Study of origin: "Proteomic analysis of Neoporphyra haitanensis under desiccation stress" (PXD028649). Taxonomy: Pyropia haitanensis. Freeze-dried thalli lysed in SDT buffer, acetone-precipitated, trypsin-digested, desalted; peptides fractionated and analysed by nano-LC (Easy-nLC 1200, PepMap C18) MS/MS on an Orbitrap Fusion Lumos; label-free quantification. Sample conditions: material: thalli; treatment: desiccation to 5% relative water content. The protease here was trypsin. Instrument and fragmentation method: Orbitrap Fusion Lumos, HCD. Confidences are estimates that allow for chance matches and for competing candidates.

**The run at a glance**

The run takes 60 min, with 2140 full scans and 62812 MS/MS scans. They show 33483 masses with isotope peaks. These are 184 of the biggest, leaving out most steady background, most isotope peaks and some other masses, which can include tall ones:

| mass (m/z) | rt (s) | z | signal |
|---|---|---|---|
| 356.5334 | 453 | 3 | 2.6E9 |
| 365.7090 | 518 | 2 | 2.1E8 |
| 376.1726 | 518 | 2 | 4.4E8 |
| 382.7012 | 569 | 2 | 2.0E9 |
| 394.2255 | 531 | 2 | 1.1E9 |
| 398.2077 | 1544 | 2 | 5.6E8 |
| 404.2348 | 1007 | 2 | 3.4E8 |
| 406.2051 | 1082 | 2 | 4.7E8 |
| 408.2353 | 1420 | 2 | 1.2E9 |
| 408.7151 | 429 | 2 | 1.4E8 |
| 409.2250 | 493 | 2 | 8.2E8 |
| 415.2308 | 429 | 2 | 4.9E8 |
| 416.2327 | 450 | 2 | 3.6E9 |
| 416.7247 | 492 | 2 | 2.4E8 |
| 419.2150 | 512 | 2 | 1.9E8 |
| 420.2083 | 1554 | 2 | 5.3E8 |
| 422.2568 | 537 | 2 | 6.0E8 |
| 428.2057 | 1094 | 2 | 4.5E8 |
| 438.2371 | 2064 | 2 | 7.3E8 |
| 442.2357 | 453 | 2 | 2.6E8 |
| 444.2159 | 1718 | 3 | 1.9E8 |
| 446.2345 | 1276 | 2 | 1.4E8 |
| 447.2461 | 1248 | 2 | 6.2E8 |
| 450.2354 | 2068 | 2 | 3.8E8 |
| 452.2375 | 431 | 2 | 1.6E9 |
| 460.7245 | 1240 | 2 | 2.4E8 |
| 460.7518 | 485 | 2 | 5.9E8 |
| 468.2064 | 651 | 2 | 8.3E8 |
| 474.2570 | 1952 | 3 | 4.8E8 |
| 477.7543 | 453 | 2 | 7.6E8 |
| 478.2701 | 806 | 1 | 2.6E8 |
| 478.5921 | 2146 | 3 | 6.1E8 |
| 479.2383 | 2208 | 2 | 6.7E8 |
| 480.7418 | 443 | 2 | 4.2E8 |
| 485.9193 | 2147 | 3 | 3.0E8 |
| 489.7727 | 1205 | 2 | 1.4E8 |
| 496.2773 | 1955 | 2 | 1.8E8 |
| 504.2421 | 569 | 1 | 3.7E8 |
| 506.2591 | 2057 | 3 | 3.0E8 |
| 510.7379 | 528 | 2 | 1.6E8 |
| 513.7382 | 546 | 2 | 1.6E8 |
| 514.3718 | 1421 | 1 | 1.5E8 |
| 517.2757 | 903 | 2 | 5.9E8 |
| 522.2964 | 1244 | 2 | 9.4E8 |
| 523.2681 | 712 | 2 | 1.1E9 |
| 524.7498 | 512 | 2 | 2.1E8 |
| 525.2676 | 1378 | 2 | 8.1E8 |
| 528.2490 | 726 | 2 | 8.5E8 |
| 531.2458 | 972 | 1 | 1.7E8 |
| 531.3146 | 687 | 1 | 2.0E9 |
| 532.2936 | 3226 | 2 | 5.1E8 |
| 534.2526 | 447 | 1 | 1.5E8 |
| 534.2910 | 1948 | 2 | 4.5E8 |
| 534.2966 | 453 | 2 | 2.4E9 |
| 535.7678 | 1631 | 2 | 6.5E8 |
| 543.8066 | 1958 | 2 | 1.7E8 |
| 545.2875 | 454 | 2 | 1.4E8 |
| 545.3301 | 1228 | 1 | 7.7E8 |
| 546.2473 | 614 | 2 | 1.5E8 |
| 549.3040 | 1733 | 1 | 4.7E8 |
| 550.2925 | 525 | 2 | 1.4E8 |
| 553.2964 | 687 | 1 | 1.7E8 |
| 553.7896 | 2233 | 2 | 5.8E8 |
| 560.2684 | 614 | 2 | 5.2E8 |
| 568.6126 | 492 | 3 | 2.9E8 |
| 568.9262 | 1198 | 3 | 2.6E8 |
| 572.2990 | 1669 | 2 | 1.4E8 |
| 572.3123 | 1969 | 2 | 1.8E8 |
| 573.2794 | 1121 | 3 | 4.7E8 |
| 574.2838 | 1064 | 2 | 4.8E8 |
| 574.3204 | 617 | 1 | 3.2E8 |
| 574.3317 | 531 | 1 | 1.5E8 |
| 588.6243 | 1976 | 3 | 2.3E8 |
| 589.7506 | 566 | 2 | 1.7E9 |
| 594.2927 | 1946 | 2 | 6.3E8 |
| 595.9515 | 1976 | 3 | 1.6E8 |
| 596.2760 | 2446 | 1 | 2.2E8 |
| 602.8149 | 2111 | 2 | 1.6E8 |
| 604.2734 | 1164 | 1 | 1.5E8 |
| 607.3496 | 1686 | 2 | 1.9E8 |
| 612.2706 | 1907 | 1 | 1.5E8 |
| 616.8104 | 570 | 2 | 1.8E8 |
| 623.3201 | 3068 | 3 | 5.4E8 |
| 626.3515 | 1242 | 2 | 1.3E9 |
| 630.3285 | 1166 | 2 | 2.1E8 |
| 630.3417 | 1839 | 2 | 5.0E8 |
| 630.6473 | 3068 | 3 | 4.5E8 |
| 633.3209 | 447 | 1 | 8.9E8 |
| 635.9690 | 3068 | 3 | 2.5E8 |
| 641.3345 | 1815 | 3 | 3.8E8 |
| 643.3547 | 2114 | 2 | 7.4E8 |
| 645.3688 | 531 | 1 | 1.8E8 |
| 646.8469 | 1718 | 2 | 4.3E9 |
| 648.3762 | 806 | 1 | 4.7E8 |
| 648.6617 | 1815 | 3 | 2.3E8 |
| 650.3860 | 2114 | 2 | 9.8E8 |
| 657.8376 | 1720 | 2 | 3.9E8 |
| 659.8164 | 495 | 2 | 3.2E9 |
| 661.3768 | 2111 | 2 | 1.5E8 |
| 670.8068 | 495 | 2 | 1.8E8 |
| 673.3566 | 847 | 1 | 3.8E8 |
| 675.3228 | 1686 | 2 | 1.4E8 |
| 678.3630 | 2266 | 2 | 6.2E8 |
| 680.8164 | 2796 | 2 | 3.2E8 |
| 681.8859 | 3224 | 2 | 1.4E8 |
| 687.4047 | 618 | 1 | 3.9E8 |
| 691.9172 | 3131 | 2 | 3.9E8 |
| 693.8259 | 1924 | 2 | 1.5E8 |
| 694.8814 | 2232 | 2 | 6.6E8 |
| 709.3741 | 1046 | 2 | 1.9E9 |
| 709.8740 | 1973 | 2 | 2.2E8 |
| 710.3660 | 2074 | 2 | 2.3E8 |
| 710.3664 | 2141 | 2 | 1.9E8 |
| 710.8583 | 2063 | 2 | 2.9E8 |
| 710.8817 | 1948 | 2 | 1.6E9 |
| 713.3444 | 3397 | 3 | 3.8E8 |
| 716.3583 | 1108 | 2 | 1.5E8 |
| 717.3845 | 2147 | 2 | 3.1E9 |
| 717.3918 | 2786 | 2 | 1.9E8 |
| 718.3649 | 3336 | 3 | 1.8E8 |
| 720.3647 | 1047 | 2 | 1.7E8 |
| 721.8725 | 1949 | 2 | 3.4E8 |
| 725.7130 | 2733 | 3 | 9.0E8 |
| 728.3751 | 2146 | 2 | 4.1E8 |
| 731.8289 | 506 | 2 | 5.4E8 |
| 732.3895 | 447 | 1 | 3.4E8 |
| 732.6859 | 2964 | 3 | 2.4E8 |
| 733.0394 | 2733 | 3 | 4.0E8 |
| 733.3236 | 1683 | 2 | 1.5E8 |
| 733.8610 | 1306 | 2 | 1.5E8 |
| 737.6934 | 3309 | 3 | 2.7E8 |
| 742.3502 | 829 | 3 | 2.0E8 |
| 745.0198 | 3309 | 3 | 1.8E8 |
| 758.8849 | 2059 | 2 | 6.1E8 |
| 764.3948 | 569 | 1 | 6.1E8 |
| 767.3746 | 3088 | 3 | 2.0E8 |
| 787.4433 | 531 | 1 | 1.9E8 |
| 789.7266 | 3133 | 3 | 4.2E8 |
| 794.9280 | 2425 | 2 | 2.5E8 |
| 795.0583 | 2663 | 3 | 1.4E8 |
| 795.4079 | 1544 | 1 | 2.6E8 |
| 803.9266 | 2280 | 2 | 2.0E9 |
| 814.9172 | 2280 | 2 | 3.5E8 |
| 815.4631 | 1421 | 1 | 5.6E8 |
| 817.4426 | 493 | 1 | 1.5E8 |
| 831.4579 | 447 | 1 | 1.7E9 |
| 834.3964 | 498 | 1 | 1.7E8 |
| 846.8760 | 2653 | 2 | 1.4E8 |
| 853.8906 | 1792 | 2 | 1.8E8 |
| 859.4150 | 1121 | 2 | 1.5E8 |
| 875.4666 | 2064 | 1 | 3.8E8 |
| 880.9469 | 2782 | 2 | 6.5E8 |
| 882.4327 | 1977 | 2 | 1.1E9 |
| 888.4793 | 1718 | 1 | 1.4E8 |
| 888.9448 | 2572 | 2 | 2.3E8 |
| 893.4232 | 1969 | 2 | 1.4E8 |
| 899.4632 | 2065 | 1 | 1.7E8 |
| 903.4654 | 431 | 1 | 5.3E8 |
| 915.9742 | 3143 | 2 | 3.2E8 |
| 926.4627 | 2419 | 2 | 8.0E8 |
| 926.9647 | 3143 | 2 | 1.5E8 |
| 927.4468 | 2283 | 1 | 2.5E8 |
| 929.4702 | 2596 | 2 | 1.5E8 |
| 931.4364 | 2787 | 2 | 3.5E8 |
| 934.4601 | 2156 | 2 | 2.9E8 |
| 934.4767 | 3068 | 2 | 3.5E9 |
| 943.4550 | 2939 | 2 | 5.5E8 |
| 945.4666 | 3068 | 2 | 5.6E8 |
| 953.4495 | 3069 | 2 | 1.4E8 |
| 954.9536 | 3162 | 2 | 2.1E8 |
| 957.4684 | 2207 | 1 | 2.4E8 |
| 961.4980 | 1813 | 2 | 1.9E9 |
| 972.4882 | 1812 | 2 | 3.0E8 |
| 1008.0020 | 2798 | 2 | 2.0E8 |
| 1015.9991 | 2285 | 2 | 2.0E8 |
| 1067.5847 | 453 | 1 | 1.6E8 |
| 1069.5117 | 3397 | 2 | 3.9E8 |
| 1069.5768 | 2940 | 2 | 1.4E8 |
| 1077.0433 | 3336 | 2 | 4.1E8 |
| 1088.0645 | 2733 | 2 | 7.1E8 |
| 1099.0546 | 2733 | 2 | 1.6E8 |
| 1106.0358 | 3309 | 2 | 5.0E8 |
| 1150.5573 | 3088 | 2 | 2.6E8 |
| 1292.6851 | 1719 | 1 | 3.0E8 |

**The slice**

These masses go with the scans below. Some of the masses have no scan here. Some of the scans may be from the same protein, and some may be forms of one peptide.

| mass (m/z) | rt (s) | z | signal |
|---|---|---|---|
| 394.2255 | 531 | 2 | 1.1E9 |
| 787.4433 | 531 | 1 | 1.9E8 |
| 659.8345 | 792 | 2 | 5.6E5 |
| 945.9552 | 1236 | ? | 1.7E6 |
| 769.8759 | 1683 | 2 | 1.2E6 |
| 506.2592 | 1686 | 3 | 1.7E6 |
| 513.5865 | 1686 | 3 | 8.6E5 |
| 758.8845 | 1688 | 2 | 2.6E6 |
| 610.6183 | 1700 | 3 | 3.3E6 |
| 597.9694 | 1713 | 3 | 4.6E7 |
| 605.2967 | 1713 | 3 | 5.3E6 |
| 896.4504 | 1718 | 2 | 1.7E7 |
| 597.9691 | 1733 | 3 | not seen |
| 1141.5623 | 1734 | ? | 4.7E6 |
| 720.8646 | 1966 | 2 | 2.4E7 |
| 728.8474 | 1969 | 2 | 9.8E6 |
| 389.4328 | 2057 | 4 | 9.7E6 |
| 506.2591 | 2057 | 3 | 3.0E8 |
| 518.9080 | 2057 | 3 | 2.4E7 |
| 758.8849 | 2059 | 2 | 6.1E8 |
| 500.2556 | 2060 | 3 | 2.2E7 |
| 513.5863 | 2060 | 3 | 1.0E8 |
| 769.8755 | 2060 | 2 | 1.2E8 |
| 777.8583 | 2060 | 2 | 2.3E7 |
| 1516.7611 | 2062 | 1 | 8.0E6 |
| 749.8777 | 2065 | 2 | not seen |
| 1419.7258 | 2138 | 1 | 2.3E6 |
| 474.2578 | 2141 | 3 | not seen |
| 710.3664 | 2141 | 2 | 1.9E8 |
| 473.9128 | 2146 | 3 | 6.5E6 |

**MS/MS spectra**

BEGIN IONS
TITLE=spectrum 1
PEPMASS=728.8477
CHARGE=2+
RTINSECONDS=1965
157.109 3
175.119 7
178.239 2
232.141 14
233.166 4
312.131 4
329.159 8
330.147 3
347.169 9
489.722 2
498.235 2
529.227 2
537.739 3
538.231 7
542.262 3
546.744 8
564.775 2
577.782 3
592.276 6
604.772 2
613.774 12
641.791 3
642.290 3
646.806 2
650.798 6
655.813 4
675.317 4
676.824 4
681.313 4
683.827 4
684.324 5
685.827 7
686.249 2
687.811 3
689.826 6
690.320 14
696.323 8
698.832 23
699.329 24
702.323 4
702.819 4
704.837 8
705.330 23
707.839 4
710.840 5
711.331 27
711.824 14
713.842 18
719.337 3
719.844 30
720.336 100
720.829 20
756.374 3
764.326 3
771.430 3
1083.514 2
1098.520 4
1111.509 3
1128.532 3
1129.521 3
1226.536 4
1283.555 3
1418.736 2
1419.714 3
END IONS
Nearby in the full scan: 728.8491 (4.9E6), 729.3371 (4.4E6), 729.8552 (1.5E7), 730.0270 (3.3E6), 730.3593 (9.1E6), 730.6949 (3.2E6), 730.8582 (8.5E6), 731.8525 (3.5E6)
Annotation: {"y1": 175.119, "y2": 232.141, "y9++": 498.235, "b6": 686.249, "b10": 1111.509, "y1-H2O": 157.109, "y3-NH3": 329.159, "y9-NH3++": 489.722, "y10-NH3++": 546.744, "y12-NH3++": 646.806, "a2": 233.166, "a10": 1083.514, "precursor-H2O++": 719.844, "precursor-NH3++": 720.336}
Top candidate: FLSNGELQAINGR with a calcium ion in place of two protons (+37.947 Da); the site is not settled (outside chance) / GGGGGGRGGGGGGRGGGGGR (outside chance)
From: C-phycocyanin alpha chain (cpcA, Q1XDA9, Pyropia yezoensis), if the peptide is right

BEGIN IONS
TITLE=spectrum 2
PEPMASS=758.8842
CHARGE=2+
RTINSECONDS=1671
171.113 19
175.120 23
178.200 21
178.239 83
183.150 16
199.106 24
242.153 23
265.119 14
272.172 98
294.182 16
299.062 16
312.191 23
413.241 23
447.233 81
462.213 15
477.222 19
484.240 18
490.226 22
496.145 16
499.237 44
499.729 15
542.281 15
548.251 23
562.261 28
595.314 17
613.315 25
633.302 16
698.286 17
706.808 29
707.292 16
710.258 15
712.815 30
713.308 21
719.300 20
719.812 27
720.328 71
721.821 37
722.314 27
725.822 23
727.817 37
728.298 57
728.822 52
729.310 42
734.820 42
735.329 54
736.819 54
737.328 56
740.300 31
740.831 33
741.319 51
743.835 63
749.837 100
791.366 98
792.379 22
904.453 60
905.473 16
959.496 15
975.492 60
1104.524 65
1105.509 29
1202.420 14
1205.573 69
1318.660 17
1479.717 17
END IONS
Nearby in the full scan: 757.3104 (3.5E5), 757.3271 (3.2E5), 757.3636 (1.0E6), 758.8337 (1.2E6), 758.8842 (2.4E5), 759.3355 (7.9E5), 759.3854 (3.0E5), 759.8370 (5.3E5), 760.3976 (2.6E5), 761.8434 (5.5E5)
Annotation: {"y1": 175.120, "y4": 447.233, "y5": 562.261, "y6": 633.302, "y7": 720.328, "y8": 791.366, "y9": 904.453, "y10": 975.492, "y11": 1104.524, "y12": 1205.573, "y13": 1318.660, "b2": 199.106, "b3": 312.191, "b4": 413.241, "b5": 542.281, "b6": 613.315, "b3-H2O": 294.182, "b6-H2O": 595.314, "a2": 171.113}
Top candidate: TPITEAIASADSQGR (secure)
From: C-phycocyanin alpha chain (cpcA, Q1XDA9, Pyropia yezoensis)

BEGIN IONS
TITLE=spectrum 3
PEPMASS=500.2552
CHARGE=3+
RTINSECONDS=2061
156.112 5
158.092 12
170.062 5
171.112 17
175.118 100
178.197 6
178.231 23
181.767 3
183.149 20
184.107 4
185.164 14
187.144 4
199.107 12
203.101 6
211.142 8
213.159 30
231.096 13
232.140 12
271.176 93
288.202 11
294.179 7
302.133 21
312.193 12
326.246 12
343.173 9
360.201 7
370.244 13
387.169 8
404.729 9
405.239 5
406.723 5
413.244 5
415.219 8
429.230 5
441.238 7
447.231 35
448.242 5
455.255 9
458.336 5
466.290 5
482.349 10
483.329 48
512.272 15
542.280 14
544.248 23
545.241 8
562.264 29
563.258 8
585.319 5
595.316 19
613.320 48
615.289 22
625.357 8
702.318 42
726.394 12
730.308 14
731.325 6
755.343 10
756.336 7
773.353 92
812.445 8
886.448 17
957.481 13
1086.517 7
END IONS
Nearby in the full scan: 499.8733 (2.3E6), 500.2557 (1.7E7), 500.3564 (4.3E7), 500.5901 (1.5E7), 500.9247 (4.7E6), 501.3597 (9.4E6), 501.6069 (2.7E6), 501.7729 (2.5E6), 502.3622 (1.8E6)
Compared with scan 2, this peptide measures about 18.01 Da lighter. Recurring here: scan 2's b2, b3, b4, b5, b6, y1 and y4. Shifted by that mass: that scan's y5 to 544.248, y6 to 615.289, y7 to 702.318, y8 to 773.353, y9 to 886.448.
Annotation: {"y1": 175.118, "y2": 232.140, "y3": 360.201, "y4": 447.231, "y5": 544.248, "y6": 615.289, "y7": 702.318, "y8": 773.353, "y9": 886.448, "y10": 957.481, "y11": 1086.517, "b2": 199.107, "b3": 312.193, "b4": 413.244, "b5": 542.280, "b6": 613.320, "b7": 726.394, "y1-NH3": 158.092, "y3-NH3": 343.173, "y8-H2O": 755.343, "y8-NH3": 756.336, "b3-H2O": 294.179, "b6-H2O": 595.316, "a2": 171.112, "int. TE-CO": 203.101, "int. TE": 231.096, "int. TEA": 302.133, "int. ITEA": 415.219, "int. PITE": 441.238, "int. PITEA": 512.272, "int. PITEAI": 625.357}
Top candidate: TPITEAIASAD[-18.0106]SQGR (favoured) / TPITEAIAS[-18.0106]ADSQGR (outside chance)
From: C-phycocyanin alpha chain (cpcA, Q1XDA9, Pyropia yezoensis)

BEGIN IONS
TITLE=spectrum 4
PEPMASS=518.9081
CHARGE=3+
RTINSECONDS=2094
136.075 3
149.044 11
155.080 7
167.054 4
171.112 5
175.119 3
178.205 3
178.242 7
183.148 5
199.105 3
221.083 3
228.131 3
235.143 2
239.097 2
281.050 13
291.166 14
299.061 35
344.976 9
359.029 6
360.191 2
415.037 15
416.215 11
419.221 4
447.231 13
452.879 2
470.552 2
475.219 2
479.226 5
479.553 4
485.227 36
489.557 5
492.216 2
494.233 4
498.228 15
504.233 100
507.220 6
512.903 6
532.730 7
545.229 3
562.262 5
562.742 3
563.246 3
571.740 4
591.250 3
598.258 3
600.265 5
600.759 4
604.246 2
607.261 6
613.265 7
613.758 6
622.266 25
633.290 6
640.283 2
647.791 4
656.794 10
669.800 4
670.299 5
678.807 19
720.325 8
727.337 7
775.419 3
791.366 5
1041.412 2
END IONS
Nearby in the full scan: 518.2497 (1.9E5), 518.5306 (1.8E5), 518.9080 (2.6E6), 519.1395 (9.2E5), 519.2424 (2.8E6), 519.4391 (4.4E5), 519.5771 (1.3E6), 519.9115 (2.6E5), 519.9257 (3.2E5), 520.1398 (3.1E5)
Against scan 2, this peptide measures about 37.95 Da heavier. Shared peaks include that scan's b2, y1, y4, y5, y6, y7 and y8.
Annotation: {"y1": 175.119, "y4": 447.231, "y5": 562.262, "y6": 633.290, "y7": 720.325, "y8": 791.366, "y11++": 571.740, "y12++": 622.266, "y13++": 678.807, "y14++": 727.337, "y14+++": 485.227, "b2": 199.105, "y5-NH3": 545.229, "y11-H2O++": 562.742, "y12-H2O++": 613.265, "y12-NH3++": 613.758, "y13-H2O++": 669.800, "y13-NH3++": 670.299, "a2": 171.112, "precursor-H2O+++": 512.903, "y11-H2O++ isotope": 563.246}
Top candidate: TPITEAIASADSQGR plus a calcium ion in place of two protons (+37.947 Da), site not determined (probable)
From: C-phycocyanin alpha chain (cpcA, Q1XDA9, Pyropia yezoensis)

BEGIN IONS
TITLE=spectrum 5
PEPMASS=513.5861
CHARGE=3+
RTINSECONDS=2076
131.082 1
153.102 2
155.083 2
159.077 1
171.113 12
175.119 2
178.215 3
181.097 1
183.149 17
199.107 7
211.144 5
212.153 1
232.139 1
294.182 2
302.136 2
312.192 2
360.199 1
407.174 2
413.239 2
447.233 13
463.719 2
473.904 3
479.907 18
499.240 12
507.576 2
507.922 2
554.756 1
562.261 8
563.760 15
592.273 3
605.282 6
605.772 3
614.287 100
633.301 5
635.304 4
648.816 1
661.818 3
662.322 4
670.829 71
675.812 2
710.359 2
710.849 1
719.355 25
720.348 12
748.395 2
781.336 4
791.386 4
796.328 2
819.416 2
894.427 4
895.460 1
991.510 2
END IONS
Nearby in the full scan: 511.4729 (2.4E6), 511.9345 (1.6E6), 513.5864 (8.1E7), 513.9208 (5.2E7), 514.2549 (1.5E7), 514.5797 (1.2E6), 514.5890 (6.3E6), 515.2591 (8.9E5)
Relative to scan 2, this peptide measures about 21.98 Da heavier. The peaks in common include scan 2's b2, b3, b4, y1, y4, y5 and y6. Shifted by that mass: that scan's b6 to 635.304.
Annotation: {"y1": 175.119, "y2": 232.139, "y3": 360.199, "y4": 447.233, "y5": 562.261, "y6": 633.301, "y11++": 563.760, "y12++": 614.287, "y13++": 670.829, "y14++": 719.355, "y14+++": 479.907, "b2": 199.107, "b3": 312.192, "b4": 413.239, "b6": 635.304, "b7": 748.395, "b8": 819.416, "y11-H2O++": 554.756, "y12-H2O++": 605.282, "y12-NH3++": 605.772, "y13-H2O++": 661.818, "y13-NH3++": 662.322, "y14-H2O++": 710.359, "y14-NH3++": 710.849, "b2-H2O": 181.097, "b3-H2O": 294.182, "a2": 171.113, "precursor-H2O+++": 507.576, "int. AS-CO": 131.082, "int. AS": 159.077, "int. PI-CO": 183.149, "int. PI": 211.144}
Top candidate: TPITEAIASADSQGR + a sodium ion in place of a proton (+21.982 Da) (site open) (probable)
From: C-phycocyanin alpha chain (cpcA, Q1XDA9, Pyropia yezoensis)

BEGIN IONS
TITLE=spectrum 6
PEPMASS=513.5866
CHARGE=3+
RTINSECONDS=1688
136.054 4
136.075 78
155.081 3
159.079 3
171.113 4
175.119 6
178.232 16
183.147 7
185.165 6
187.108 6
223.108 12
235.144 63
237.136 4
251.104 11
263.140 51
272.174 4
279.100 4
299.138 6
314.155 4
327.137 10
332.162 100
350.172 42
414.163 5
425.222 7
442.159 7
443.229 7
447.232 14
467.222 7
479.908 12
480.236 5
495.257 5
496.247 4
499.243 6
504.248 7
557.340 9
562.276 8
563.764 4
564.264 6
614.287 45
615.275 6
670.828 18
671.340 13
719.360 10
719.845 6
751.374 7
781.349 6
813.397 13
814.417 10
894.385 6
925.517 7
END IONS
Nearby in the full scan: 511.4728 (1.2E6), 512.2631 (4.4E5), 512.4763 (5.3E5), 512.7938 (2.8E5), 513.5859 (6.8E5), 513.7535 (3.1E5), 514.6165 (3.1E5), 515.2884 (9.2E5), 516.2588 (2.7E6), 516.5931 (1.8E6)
The same precursor as scan 5, but 6 min earlier. A modification may sit on another residue here, which would move the fragments between the two sites. Recurring here: scan 5's y1, y4, y11++, y12++, y13++, y14++ and y14+++.
Annotation: {"y1": 175.119, "y4": 447.232, "y10++": 499.243, "y11++": 563.764, "y12++": 614.287, "y13++": 670.828, "y14++": 719.360, "y14+++": 479.908, "a2": 171.113, "y11++ isotope": 564.264}
Top candidate: TPITEAIASADSQGR with a sodium ion in place of a proton (+21.982 Da) (unlocalised) (probable)
From: C-phycocyanin alpha chain (cpcA, Q1XDA9, Pyropia yezoensis)

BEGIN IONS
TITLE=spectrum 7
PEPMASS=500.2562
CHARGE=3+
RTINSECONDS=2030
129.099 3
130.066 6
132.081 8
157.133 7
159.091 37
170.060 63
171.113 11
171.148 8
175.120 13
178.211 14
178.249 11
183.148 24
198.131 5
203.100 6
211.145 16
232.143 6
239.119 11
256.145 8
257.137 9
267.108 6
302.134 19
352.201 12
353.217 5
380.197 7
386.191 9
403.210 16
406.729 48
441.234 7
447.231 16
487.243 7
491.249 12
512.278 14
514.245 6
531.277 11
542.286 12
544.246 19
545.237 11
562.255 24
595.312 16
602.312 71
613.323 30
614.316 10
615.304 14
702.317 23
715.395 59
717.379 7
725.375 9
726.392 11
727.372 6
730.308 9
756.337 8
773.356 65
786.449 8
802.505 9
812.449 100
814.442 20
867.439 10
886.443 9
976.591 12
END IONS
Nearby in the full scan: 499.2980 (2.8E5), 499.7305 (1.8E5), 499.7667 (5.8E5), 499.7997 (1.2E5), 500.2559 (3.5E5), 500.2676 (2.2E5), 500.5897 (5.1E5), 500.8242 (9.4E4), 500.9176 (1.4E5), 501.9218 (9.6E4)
Relative to scan 2, this peptide measures about 18.01 Da lighter. Shared peaks include scan 2's b5, b6, y1, y4 and y5. Moved by the same mass: scan 2's y7 to 702.317, y8 to 773.356, y9 to 886.443.
Annotation: {"y1": 175.120, "y2": 232.143, "y4": 447.231, "y5": 562.255, "y7": 702.317, "y8": 773.356, "y9": 886.443, "b5": 542.286, "b6": 613.323, "b7": 726.392, "y5-H2O": 544.246, "y5-NH3": 545.237, "y8-NH3": 756.337, "b6-H2O": 595.312, "a2": 171.113, "int. TEA": 302.134, "int. PITE": 441.234}
Top candidate: TPITEAIAS[-18.0106]ADSQGR (favoured) / TPITEAIASAD[-18.0106]SQGR (outside chance)
From: C-phycocyanin alpha chain (cpcA, Q1XDA9, Pyropia yezoensis)

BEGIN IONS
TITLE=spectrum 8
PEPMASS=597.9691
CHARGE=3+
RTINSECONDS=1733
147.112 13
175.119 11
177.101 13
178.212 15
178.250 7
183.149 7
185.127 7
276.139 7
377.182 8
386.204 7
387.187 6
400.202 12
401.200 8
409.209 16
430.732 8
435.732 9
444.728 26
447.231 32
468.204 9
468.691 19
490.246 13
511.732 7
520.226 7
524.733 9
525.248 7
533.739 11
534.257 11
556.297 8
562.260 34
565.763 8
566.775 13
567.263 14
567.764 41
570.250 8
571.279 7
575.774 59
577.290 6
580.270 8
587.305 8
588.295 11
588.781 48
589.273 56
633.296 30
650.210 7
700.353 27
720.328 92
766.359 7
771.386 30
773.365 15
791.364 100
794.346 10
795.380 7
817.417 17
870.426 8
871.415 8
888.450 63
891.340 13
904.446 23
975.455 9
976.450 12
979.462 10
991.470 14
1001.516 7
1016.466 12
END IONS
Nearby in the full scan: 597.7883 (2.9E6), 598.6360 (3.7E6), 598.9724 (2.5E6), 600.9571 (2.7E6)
Compared with scan 2, this peptide measures about 275.13 Da heavier. Shared peaks include that scan's y1, y4, y5, y6, y7, y8 and y9. Moved by the same mass: that scan's b5 to 817.417 (b7 here), b6 to 888.450 (b8 here).
Annotation: {"y1": 175.119, "y4": 447.231, "y5": 562.260, "y6": 633.296, "y7": 720.328, "y8": 791.364, "y9": 904.446, "b2": 276.139, "b3": 377.182, "b7": 817.417, "b7++": 409.209, "b8": 888.450, "b8++": 444.728, "b7-H2O++": 400.202, "b8-NH3": 871.415, "int. AI": 185.127}
Top candidate: M[+15.9949]KTPITEAIASADSQGR (secure)
From: C-phycocyanin alpha chain (cpcA, Q1XDA9, Pyropia yezoensis)

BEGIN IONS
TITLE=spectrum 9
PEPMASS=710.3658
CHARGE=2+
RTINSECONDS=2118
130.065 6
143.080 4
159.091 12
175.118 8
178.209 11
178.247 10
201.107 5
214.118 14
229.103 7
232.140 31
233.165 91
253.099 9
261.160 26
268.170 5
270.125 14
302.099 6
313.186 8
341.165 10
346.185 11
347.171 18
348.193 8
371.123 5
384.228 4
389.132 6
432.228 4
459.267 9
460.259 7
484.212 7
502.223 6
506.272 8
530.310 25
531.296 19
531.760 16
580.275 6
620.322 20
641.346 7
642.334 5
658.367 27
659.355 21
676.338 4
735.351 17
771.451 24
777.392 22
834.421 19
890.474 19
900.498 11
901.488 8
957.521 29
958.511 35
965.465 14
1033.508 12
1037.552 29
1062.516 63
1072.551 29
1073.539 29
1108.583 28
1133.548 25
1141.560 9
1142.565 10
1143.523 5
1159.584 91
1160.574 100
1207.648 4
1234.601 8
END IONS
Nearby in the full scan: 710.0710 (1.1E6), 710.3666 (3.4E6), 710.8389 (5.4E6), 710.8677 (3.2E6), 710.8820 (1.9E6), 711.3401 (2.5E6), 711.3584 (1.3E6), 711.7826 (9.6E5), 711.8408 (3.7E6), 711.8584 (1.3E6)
Annotation: {"y1": 175.118, "y2": 232.140, "y3": 346.185, "y4": 459.267, "y5": 530.310, "y6": 658.367, "y7": 771.451, "y8": 900.498, "y9": 957.521, "y10": 1072.551, "y11": 1159.584, "b2": 261.160, "b3": 348.193, "y6-NH3": 641.346, "y11-H2O": 1141.560, "y11-NH3": 1142.565, "b5-H2O": 502.223, "a2": 233.165, "int. N[+0.9840]GE": 302.099, "int. LQA": 313.186, "int. SN[+0.9840]GE": 389.132}
Top candidate: FLSN[+0.9840]GELQAINGR (secure)
From: C-phycocyanin alpha chain (cpcA, Q1XDA9, Pyropia yezoensis)

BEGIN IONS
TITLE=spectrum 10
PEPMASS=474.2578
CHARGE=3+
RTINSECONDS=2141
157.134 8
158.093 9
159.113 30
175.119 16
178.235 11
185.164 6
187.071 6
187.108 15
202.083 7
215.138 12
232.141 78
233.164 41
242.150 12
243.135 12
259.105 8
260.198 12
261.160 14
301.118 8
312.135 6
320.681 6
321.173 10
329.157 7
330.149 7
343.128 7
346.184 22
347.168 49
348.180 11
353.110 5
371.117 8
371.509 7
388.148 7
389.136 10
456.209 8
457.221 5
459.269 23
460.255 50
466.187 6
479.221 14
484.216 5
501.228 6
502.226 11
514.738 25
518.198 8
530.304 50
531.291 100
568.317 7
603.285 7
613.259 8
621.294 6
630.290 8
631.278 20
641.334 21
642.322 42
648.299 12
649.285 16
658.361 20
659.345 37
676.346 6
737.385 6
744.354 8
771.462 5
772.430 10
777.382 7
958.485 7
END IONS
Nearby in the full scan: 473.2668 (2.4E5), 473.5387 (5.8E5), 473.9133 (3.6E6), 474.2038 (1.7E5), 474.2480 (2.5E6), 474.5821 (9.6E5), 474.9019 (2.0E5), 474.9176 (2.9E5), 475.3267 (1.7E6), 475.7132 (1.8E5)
Annotation: {"y1": 175.119, "y2": 232.141, "y3": 347.168, "y4": 460.255, "y5": 531.291, "y6": 659.345, "y7": 772.430, "y9": 958.485, "b2": 261.160, "b6": 648.299, "y1-NH3": 158.093, "y3-H2O": 329.157, "y6-NH3": 642.322, "b5-NH3": 502.226, "b6-H2O": 630.290, "b6-NH3": 631.278, "b7-NH3": 744.354, "a2": 233.164, "int. GE": 187.071, "int. SN": 202.083, "int. EL-CO": 215.138, "int. LQ": 242.150, "int. EL": 243.135, "int. SNG": 259.105, "int. SNGE": 388.148}
Top candidate: FLSNGELQAIN[+0.9840]GR as its M+1 isotope (probable)
From: C-phycocyanin alpha chain (cpcA, Q1XDA9, Pyropia yezoensis)

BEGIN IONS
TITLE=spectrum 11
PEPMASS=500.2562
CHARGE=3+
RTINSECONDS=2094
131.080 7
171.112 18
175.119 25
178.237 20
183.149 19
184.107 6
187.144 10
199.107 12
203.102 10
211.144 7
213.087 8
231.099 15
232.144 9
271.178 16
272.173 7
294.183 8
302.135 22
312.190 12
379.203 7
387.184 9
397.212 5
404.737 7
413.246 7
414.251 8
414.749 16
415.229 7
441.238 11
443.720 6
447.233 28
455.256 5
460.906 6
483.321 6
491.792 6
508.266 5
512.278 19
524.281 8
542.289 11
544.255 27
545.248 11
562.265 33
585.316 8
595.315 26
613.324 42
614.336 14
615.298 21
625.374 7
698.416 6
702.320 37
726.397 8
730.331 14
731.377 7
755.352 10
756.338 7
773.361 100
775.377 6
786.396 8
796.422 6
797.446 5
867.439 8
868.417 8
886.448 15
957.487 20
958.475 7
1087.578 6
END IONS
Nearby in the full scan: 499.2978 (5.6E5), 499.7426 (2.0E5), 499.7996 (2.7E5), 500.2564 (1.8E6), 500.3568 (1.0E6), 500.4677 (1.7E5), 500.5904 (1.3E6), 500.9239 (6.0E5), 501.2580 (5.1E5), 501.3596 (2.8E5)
Relative to scan 2, this peptide measures about 18.01 Da lighter. Recurring here: that scan's b2, b3, b4, b5, b6, y1 and y4. Shifted by that mass: that scan's y5 to 544.255, y6 to 615.298, y7 to 702.320, y8 to 773.361, y9 to 886.448.
Annotation: {"y1": 175.119, "y2": 232.144, "y4": 447.233, "y5": 544.255, "y6": 615.298, "y7": 702.320, "y8": 773.361, "y8++": 387.184, "y9": 886.448, "y9++": 443.720, "y10": 957.487, "b2": 199.107, "b3": 312.190, "b4": 413.246, "b5": 542.289, "b6": 613.324, "b7": 726.397, "b8": 797.446, "y8-H2O": 755.352, "y8-NH3": 756.338, "y9-H2O": 868.417, "b3-H2O": 294.183, "b5-H2O": 524.281, "b6-H2O": 595.315, "a2": 171.112, "a7": 698.416, "int. PI-CO": 183.149, "int. TE-CO": 203.102, "int. PI": 211.144, "int. TE-H2O": 213.087, "int. TE": 231.099, "int. TEA": 302.135, "int. PITE": 441.238, "int. PITEA": 512.278}
Top candidate: TPITEAIASAD[-18.0106]SQGR (favoured) / TPITEAIAS[-18.0106]ADSQGR (outside chance)
From: C-phycocyanin alpha chain (cpcA, Q1XDA9, Pyropia yezoensis)

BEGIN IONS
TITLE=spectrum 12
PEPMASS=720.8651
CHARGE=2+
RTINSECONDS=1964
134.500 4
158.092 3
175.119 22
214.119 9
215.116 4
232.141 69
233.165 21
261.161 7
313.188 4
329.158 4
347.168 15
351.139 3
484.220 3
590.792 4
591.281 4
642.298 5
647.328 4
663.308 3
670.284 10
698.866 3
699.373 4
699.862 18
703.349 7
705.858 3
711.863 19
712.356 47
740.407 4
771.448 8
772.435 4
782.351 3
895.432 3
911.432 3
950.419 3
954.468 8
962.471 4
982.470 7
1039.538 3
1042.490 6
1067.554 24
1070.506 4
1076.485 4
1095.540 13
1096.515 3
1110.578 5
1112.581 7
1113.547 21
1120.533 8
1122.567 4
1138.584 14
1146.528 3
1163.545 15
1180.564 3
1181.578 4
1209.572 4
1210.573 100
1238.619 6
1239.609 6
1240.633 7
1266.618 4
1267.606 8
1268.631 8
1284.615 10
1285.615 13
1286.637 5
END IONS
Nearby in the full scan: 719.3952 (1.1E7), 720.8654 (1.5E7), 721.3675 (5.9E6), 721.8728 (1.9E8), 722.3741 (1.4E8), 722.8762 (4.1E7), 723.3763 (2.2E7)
Relative to scan 9, the neutral mass is about 21.00 Da heavier. Shared peaks include scan 9's b2, y1, y2 and y7. Moved by the same mass: scan 9's y11 to 1180.564.
Annotation: {"y1": 175.119, "y2": 232.141, "y7": 771.448, "y11": 1180.564, "y11++": 590.792, "y12++": 647.328, "b2": 261.161, "b6": 670.284, "b8": 911.432, "b9": 982.470, "b10": 1095.540, "b11": 1209.572, "b12": 1266.618, "y1-NH3": 158.092, "y2-NH3": 215.116, "y3-NH3": 329.158, "y9-NH3": 962.471, "y11-NH3": 1163.545, "a2": 233.165, "a9": 954.468, "a10": 1067.554, "a12": 1238.619, "precursor-H2O++": 711.863, "precursor-NH3++": 712.356, "int. LQA": 313.188}
Top candidate: FLSNGELQAINGR and a sodium ion in place of a proton (+21.982 Da), position not fixed by the fragments (probable)
From: C-phycocyanin alpha chain (cpcA, Q1XDA9, Pyropia yezoensis)

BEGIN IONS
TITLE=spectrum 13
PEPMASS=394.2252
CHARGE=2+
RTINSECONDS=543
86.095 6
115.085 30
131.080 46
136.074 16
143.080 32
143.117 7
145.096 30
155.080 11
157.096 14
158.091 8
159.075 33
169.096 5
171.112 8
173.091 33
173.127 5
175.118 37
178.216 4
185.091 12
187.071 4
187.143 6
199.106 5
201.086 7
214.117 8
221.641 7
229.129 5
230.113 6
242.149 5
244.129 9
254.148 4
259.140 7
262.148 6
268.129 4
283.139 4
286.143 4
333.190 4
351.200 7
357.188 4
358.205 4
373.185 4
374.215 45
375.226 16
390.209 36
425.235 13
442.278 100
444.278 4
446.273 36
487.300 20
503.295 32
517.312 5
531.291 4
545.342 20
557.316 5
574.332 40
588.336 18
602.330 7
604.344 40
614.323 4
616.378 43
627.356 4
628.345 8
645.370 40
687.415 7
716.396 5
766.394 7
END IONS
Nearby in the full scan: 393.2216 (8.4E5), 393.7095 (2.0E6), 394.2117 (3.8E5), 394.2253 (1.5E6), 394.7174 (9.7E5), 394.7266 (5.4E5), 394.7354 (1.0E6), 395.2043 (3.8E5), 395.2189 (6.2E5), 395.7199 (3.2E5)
Annotation: {"y1": 175.118, "y4": 374.215, "y5": 487.300, "y6": 574.332, "y7": 645.370, "y8": 716.396, "b2": 143.080, "b3": 214.117, "y1-NH3": 158.091, "y2-NH3": 229.129, "y4-NH3": 357.188, "y7-H2O": 627.356, "y7-NH3": 628.345, "b4-H2O": 283.139, "a2": 115.085, "int. AAS": 230.113, "int. LGA": 242.149, "immonium L/I": 86.095}
Top candidate: AAASLGAAR (probable)
From: C-phycocyanin alpha chain (cpcA, Q1XDA9, Pyropia yezoensis)

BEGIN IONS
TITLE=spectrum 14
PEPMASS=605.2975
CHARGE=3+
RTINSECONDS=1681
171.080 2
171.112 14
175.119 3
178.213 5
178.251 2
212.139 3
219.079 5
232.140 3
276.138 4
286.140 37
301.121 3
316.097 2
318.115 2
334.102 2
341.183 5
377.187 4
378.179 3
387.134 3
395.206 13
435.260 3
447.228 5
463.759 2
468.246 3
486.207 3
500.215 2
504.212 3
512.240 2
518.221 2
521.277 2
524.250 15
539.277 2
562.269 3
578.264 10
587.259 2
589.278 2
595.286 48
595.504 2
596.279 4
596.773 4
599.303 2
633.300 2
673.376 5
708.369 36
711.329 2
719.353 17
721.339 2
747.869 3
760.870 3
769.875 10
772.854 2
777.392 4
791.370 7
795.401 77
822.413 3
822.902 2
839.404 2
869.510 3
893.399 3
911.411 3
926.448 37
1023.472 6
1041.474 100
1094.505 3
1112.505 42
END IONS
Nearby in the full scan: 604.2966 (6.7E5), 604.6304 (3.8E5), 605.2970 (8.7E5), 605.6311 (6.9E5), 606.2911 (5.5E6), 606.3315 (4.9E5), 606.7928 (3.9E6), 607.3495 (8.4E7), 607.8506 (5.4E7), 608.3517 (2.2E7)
Annotation: {"y1": 175.119, "y2": 232.140, "y4": 447.228, "y5": 562.269, "y6": 633.300, "y8": 791.370, "y14++": 719.353, "y15++": 769.875, "b2": 276.138, "b3": 377.187, "b7": 839.404, "y15-H2O++": 760.870, "b2-CH4SO": 212.139, "b8-NH3": 893.399, "b10-NH3++": 539.277, "precursor-H2O+++": 599.303}
Top candidate: M[+15.9949]KTPITEAIASADSQGR with a sodium ion in place of a proton (+21.982 Da); the site is not settled (uncertain)
From: C-phycocyanin alpha chain (cpcA, Q1XDA9, Pyropia yezoensis), if the peptide is right

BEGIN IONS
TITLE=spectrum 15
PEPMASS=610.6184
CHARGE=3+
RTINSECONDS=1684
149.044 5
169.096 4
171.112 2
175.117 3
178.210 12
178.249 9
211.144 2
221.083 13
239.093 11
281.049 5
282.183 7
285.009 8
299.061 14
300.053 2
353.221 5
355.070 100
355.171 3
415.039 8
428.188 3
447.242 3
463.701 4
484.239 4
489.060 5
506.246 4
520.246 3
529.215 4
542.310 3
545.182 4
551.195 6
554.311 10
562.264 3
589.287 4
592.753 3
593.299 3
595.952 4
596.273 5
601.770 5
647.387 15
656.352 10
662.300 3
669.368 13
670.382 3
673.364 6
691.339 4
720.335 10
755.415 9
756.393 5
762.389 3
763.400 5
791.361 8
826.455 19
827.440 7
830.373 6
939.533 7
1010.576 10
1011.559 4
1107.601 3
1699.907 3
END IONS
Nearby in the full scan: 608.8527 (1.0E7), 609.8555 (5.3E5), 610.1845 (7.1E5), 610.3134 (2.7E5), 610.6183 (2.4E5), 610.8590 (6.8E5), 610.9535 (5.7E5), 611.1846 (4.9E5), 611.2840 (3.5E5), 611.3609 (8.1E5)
Annotation: {"y1": 175.117, "y5": 562.264, "y7": 720.335, "y8": 791.361, "b7++": 428.188, "b8++": 463.701, "b9++": 520.246, "precursor-CH4SO+++": 589.287}
Top candidate: M[+15.9949]KTPITEAIASADSQGR + a calcium ion in place of two protons (+37.947 Da) (site open) (uncertain)
From: C-phycocyanin alpha chain (cpcA, Q1XDA9, Pyropia yezoensis), if the peptide is right

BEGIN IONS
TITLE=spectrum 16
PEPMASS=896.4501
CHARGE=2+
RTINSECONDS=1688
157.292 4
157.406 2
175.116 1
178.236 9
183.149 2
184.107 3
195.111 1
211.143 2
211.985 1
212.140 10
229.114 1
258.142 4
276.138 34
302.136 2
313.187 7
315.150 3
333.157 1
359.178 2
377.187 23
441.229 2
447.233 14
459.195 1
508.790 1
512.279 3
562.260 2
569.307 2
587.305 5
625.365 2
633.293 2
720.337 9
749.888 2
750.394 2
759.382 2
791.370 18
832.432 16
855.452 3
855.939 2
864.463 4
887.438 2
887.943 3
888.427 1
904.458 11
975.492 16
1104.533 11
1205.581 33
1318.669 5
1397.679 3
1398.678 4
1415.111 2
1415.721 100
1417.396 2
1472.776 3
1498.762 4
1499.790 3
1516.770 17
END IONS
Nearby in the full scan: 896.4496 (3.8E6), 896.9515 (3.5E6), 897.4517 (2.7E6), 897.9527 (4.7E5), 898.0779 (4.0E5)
Same neutral mass as scan 8, at another charge. Recurring here: that scan's b2, b3, y4, y5, y6, y7, y8 and y9.
Annotation: {"y4": 447.233, "y5": 562.260, "y6": 633.293, "y7": 720.337, "y8": 791.370, "y9": 904.458, "y10": 975.492, "y11": 1104.533, "y12": 1205.581, "y13": 1318.669, "y14": 1415.721, "y15": 1516.770, "b2": 276.138, "b3": 377.187, "y15-H2O": 1498.762, "y15-H2O++": 749.888, "b2-CH4SO": 212.140, "b3-CH4SO": 313.187, "b3-H2O": 359.178, "precursor-NH3++": 887.943, "int. PI-CO": 183.149, "int. PI": 211.143, "int. TEA": 302.136, "y15-H2O++ isotope": 750.394}
Top candidate: M[+15.9949]KTPITEAIASADSQGR (secure)
From: C-phycocyanin alpha chain (cpcA, Q1XDA9, Pyropia yezoensis)

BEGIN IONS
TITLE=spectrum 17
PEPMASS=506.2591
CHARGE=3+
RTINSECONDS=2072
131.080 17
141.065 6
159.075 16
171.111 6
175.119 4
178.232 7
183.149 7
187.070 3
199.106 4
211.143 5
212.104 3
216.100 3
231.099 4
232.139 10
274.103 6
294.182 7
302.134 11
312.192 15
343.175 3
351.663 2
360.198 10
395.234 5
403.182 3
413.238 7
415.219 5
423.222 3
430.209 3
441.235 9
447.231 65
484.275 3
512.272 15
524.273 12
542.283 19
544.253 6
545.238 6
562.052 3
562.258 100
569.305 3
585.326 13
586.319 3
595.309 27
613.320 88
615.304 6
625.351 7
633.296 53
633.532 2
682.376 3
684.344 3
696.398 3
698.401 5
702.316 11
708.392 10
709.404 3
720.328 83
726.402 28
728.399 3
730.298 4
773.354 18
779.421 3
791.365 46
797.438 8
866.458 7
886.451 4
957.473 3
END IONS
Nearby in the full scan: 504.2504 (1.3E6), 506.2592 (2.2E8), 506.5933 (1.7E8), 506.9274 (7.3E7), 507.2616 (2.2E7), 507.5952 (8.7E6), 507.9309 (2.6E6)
The same neutral mass as scan 2, at another charge, but 7 min later. Recurring here: that scan's b5, b6, y1, y4, y5, y6, y7 and y8.
Annotation: {"y1": 175.119, "y2": 232.139, "y3": 360.198, "y4": 447.231, "y5": 562.258, "y6": 633.296, "y7": 720.328, "y8": 791.365, "b2": 199.106, "b3": 312.192, "b4": 413.238, "b5": 542.283, "b6": 613.320, "b7": 726.402, "b8": 797.438, "y3-NH3": 343.175, "y4-NH3": 430.209, "y7-H2O": 702.316, "y7-H2O++": 351.663, "y8-H2O": 773.354, "y10-H2O": 957.473, "b3-H2O": 294.182, "b5-H2O": 524.273, "b6-H2O": 595.309, "b7-H2O": 708.392, "b9-H2O": 866.458, "a2": 171.111, "a6": 585.326, "int. AS-CO": 131.080, "int. AS-H2O": 141.065, "int. AS": 159.075, "int. PI-CO": 183.149, "int. AD": 187.070, "int. PI": 211.143, "int. SQ": 216.100, "int. TE": 231.099, "int. SAD": 274.103, "int. TEA": 302.134, "int. ITEA": 415.219, "int. PITE": 441.235, "int. PITEA": 512.272}
Top candidate: TPITEAIASADSQGR (secure)
From: C-phycocyanin alpha chain (cpcA, Q1XDA9, Pyropia yezoensis)

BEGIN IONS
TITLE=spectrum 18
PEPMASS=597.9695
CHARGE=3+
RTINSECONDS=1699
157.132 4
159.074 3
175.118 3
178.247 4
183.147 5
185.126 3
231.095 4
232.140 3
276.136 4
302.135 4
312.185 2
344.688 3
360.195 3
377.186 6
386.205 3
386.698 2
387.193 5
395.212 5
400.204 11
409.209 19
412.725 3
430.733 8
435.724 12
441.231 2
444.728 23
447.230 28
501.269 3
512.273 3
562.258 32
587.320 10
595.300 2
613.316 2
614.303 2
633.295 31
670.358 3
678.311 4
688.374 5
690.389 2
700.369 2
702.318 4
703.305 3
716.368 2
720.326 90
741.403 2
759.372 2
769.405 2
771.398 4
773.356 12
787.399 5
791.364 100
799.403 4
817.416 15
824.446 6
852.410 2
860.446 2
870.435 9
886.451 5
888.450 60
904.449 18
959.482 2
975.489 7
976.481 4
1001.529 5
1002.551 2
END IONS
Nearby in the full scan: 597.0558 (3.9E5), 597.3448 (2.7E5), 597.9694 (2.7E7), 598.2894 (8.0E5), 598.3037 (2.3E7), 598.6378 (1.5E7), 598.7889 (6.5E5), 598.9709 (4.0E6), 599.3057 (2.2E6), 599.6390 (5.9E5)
The same neutral mass as scan 16, at another charge and at about the same time. Shared peaks include scan 16's b3, y4, y5, y6, y7, y8, y9 and y10.
Annotation: {"y1": 175.118, "y2": 232.140, "y3": 360.195, "y4": 447.230, "y5": 562.258, "y6": 633.295, "y7": 720.326, "y8": 791.364, "y9": 904.449, "y10": 975.489, "b2": 276.136, "b3": 377.186, "b5": 587.320, "b6": 688.374, "b6++": 344.688, "b7": 817.416, "b7++": 409.209, "b8": 888.450, "b8++": 444.728, "b9": 1001.529, "b9++": 501.269, "y7-H2O": 702.318, "y7-NH3": 703.305, "y8-H2O": 773.356, "y9-H2O": 886.451, "b6-H2O": 670.358, "b7-H2O": 799.403, "b7-H2O++": 400.204, "b8-CH4SO": 824.446, "b8-H2O": 870.435, "b8-H2O++": 435.724, "int. AI-CO": 157.132, "int. AI": 185.126, "int. TEA": 302.135, "int. PITE": 441.231, "int. PITEA": 512.273}
Top candidate: M[+15.9949]KTPITEAIASADSQGR (secure)
From: C-phycocyanin alpha chain (cpcA, Q1XDA9, Pyropia yezoensis)

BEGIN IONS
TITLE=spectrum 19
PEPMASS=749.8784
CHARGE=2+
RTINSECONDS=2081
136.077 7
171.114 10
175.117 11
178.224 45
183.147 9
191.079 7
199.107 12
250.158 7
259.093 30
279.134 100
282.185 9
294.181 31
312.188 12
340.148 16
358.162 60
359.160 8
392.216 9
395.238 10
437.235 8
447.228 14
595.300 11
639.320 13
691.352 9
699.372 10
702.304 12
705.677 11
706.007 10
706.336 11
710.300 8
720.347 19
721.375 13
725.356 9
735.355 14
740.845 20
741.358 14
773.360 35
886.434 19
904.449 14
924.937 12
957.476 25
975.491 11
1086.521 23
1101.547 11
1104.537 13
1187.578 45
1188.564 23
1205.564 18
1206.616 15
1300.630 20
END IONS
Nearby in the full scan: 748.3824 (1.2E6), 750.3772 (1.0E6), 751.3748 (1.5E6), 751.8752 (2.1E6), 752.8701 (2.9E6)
Annotation: none made
Top candidate: no reliable match

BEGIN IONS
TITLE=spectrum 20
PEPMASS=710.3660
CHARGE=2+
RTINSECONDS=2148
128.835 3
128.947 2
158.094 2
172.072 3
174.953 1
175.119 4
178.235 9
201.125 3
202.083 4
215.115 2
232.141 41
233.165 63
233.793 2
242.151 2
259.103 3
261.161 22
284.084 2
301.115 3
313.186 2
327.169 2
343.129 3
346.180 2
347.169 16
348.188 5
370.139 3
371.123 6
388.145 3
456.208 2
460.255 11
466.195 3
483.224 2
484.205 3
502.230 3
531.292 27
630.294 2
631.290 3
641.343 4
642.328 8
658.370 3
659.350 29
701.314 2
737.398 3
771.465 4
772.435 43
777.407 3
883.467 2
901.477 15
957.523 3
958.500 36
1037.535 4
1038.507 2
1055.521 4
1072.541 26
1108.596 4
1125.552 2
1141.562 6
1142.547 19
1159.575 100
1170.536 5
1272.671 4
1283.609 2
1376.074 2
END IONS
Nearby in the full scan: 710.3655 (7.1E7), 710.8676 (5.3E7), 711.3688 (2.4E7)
The same precursor as scan 9. A modification may sit on another residue here, which would move the fragments between the two sites. Shared peaks include scan 9's b2, y1, y2, y10 and y11.
Annotation: {"y1": 175.119, "y2": 232.141, "y3": 347.169, "y4": 460.255, "y5": 531.292, "y6": 659.350, "y7": 772.435, "y8": 901.477, "y9": 958.500, "y10": 1072.541, "y11": 1159.575, "y12": 1272.671, "b2": 261.161, "y1-NH3": 158.094, "y2-NH3": 215.115, "y6-NH3": 642.328, "y8-H2O": 883.467, "y10-NH3": 1055.521, "y11-H2O": 1141.562, "y11-NH3": 1142.547, "b5-NH3": 502.230, "b6-H2O": 630.294, "a2": 233.165, "int. NG": 172.072, "int. LS": 201.125, "int. SN": 202.083, "int. LQ": 242.151, "int. SNG": 259.103, "int. NGE": 301.115, "int. LQA": 313.186}
Top candidate: FLSNGELQAIN[+0.9840]GR (secure)
From: C-phycocyanin alpha chain (cpcA, Q1XDA9, Pyropia yezoensis)

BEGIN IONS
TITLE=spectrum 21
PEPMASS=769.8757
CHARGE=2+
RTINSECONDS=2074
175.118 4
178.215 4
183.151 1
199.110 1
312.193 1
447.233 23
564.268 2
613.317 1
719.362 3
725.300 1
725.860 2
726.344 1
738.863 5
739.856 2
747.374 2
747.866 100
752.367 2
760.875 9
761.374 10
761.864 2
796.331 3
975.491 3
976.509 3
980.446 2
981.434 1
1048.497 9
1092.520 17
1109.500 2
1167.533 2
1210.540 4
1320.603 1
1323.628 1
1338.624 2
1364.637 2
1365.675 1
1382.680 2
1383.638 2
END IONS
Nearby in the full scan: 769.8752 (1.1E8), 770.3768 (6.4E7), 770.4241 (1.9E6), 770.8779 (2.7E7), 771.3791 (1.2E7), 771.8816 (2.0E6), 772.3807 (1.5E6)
Annotation: {"y1": 175.118, "y4": 447.233, "y10": 975.491, "y14++": 719.362, "b2": 199.110, "b3": 312.193, "b5": 564.268, "b11": 1092.520, "b14": 1364.637, "y11-NH3": 1109.500, "y12-NH3": 1210.540, "y13-NH3": 1323.628, "precursor-H2O++": 760.875, "precursor-NH3++": 761.374}
Top candidate: TPITEAIASADSQGR plus a sodium ion in place of a proton (+21.982 Da), site not determined (uncertain)
From: C-phycocyanin alpha chain (cpcA, Q1XDA9, Pyropia yezoensis), if the peptide is right

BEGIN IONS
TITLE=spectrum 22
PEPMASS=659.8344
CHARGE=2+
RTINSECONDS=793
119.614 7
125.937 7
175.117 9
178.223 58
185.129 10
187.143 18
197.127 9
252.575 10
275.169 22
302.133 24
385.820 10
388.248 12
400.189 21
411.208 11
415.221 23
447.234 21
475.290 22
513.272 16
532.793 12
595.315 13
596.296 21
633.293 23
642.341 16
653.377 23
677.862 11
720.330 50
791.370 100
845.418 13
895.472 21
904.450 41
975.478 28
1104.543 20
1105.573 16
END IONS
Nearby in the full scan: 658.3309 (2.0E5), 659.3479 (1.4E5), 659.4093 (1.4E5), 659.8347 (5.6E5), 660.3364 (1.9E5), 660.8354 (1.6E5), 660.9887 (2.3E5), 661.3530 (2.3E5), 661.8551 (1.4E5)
Compared with scan 2, the neutral mass is about 198.10 Da lighter. Recurring here: scan 2's y1, y4, y6, y7, y8, y9, y10 and y11. Shifted by that mass: scan 2's b6 to 415.221 (b4 here).
Annotation: {"y1": 175.117, "y4": 447.234, "y6": 633.293, "y7": 720.330, "y8": 791.370, "y9": 904.450, "y10": 975.478, "y11": 1104.543, "b4": 415.221, "b2-H2O": 197.127, "a2": 187.143, "int. AI": 185.129, "int. TEA": 302.133}
Top candidate: ITEAIASADSQGR (secure)
From: C-phycocyanin alpha chain (cpcA, Q1XDA9, Pyropia yezoensis)

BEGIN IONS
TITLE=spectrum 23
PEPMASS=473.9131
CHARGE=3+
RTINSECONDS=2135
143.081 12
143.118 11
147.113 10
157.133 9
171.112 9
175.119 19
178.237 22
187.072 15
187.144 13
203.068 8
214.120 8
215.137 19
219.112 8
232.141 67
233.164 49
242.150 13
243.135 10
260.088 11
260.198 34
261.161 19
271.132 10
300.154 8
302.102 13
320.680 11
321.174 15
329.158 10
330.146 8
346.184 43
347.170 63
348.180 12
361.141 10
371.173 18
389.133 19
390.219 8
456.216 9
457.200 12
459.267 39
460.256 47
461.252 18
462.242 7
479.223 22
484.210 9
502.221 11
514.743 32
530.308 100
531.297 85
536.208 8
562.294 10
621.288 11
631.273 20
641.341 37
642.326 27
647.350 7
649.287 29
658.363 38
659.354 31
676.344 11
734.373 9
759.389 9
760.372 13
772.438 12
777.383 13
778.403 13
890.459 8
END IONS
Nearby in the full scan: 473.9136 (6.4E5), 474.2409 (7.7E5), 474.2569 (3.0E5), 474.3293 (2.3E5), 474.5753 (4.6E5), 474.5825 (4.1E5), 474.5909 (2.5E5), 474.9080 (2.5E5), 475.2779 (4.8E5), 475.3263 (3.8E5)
Same neutral mass as scan 20, in a different charge state and at about the same time. A modification may sit on another residue here, which would move the fragments between the two sites. The peaks in common include scan 20's b2, y1 and y2.
Annotation: {"y1": 175.119, "y2": 232.141, "y3": 346.184, "y4": 459.267, "y5": 530.308, "y6": 658.363, "b2": 261.161, "b6": 649.287, "y3-NH3": 329.158, "y6-NH3": 641.341, "y6-NH3++": 321.174, "b6-H2O": 631.273, "a2": 233.164, "a6": 621.288, "int. SN[+0.9840]G": 260.088, "int. GEL": 300.154, "int. SN[+0.9840]GE": 389.133}
Top candidate: FLSN[+0.9840]GELQAINGR (probable) / FLSNGELQAIN[+0.9840]GR (outside chance)
From: C-phycocyanin alpha chain (cpcA, Q1XDA9, Pyropia yezoensis)

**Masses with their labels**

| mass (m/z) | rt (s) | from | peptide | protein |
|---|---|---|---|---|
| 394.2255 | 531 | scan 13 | AAASLGAAR | cpcA |
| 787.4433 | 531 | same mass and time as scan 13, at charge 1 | AAASLGAAR | cpcA |
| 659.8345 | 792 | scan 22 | ITEAIASADSQGR | cpcA |
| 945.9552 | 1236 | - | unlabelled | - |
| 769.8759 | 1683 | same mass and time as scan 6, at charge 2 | TPITEAIASADSQGR, carrying a sodium ion in place of a proton (+21.982 Da) at an undetermined site | cpcA |
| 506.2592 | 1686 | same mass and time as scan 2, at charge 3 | TPITEAIASADSQGR | cpcA |
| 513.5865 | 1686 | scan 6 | TPITEAIASADSQGR with a sodium ion in place of a proton (+21.982 Da) (unlocalised) | cpcA |
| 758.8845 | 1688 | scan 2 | TPITEAIASADSQGR | cpcA |
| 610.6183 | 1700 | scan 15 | M[+15.9949]KTPITEAIASADSQGR with a calcium ion in place of two protons (+37.947 Da) (unlocalised) (only a guess) | cpcA, if the peptide is right |
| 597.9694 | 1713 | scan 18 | M[+15.9949]KTPITEAIASADSQGR | cpcA |
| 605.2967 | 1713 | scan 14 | M[+15.9949]KTPITEAIASADSQGR with a sodium ion in place of a proton (+21.982 Da) (unlocalised) (only a guess) | cpcA, if the peptide is right |
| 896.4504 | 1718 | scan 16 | M[+15.9949]KTPITEAIASADSQGR | cpcA |
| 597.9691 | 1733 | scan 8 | M[+15.9949]KTPITEAIASADSQGR | cpcA |
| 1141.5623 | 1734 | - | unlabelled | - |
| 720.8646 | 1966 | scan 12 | FLSNGELQAINGR, carrying a sodium ion in place of a proton (+21.982 Da) at an undetermined site | cpcA |
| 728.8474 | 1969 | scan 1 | FLSNGELQAINGR plus a calcium ion in place of two protons (+37.947 Da), site not determined (only a guess) | cpcA, if the peptide is right |
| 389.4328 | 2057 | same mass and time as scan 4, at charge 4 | TPITEAIASADSQGR + a calcium ion in place of two protons (+37.947 Da) (site open) | cpcA |
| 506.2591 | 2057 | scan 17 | TPITEAIASADSQGR | cpcA |
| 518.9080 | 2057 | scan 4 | TPITEAIASADSQGR + a calcium ion in place of two protons (+37.947 Da) (site open) | cpcA |
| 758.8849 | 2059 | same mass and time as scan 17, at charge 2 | TPITEAIASADSQGR | cpcA |
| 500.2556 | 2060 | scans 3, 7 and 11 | TPITEAIASAD[-18.0106]SQGR (site uncertain) | cpcA |
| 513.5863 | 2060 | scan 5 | TPITEAIASADSQGR plus a sodium ion in place of a proton (+21.982 Da), site not determined | cpcA |
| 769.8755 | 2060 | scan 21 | TPITEAIASADSQGR, carrying a sodium ion in place of a proton (+21.982 Da) at an undetermined site (only a guess) | cpcA, if the peptide is right |
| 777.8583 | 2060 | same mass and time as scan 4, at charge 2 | TPITEAIASADSQGR and a calcium ion in place of two protons (+37.947 Da), position not fixed by the fragments | cpcA |
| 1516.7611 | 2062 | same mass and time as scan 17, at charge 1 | TPITEAIASADSQGR | cpcA |
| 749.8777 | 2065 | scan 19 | unlabelled | - |
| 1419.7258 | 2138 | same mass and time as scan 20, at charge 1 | FLSNGELQAIN[+0.9840]GR | cpcA |
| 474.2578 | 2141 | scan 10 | FLSNGELQAIN[+0.9840]GR as its M+1 isotope | cpcA |
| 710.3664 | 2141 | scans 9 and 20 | FLSNGELQAIN[+0.9840]GR | cpcA |
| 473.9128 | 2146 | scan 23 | FLSN[+0.9840]GELQAINGR (site uncertain) | cpcA |

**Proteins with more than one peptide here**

- Scans 2, 3, 4, 5, 6, 7, 8, 9, 10, 11, 12, 13, 16, 17, 18, 20, 22 and 23: 5 peptides of C-phycocyanin alpha chain (cpcA, Q1XDA9, Pyropia yezoensis). These scans cover residues 1-30 and 34-42 of its 162 residues. Scans 1, 14, 15 and 21 may belong here too.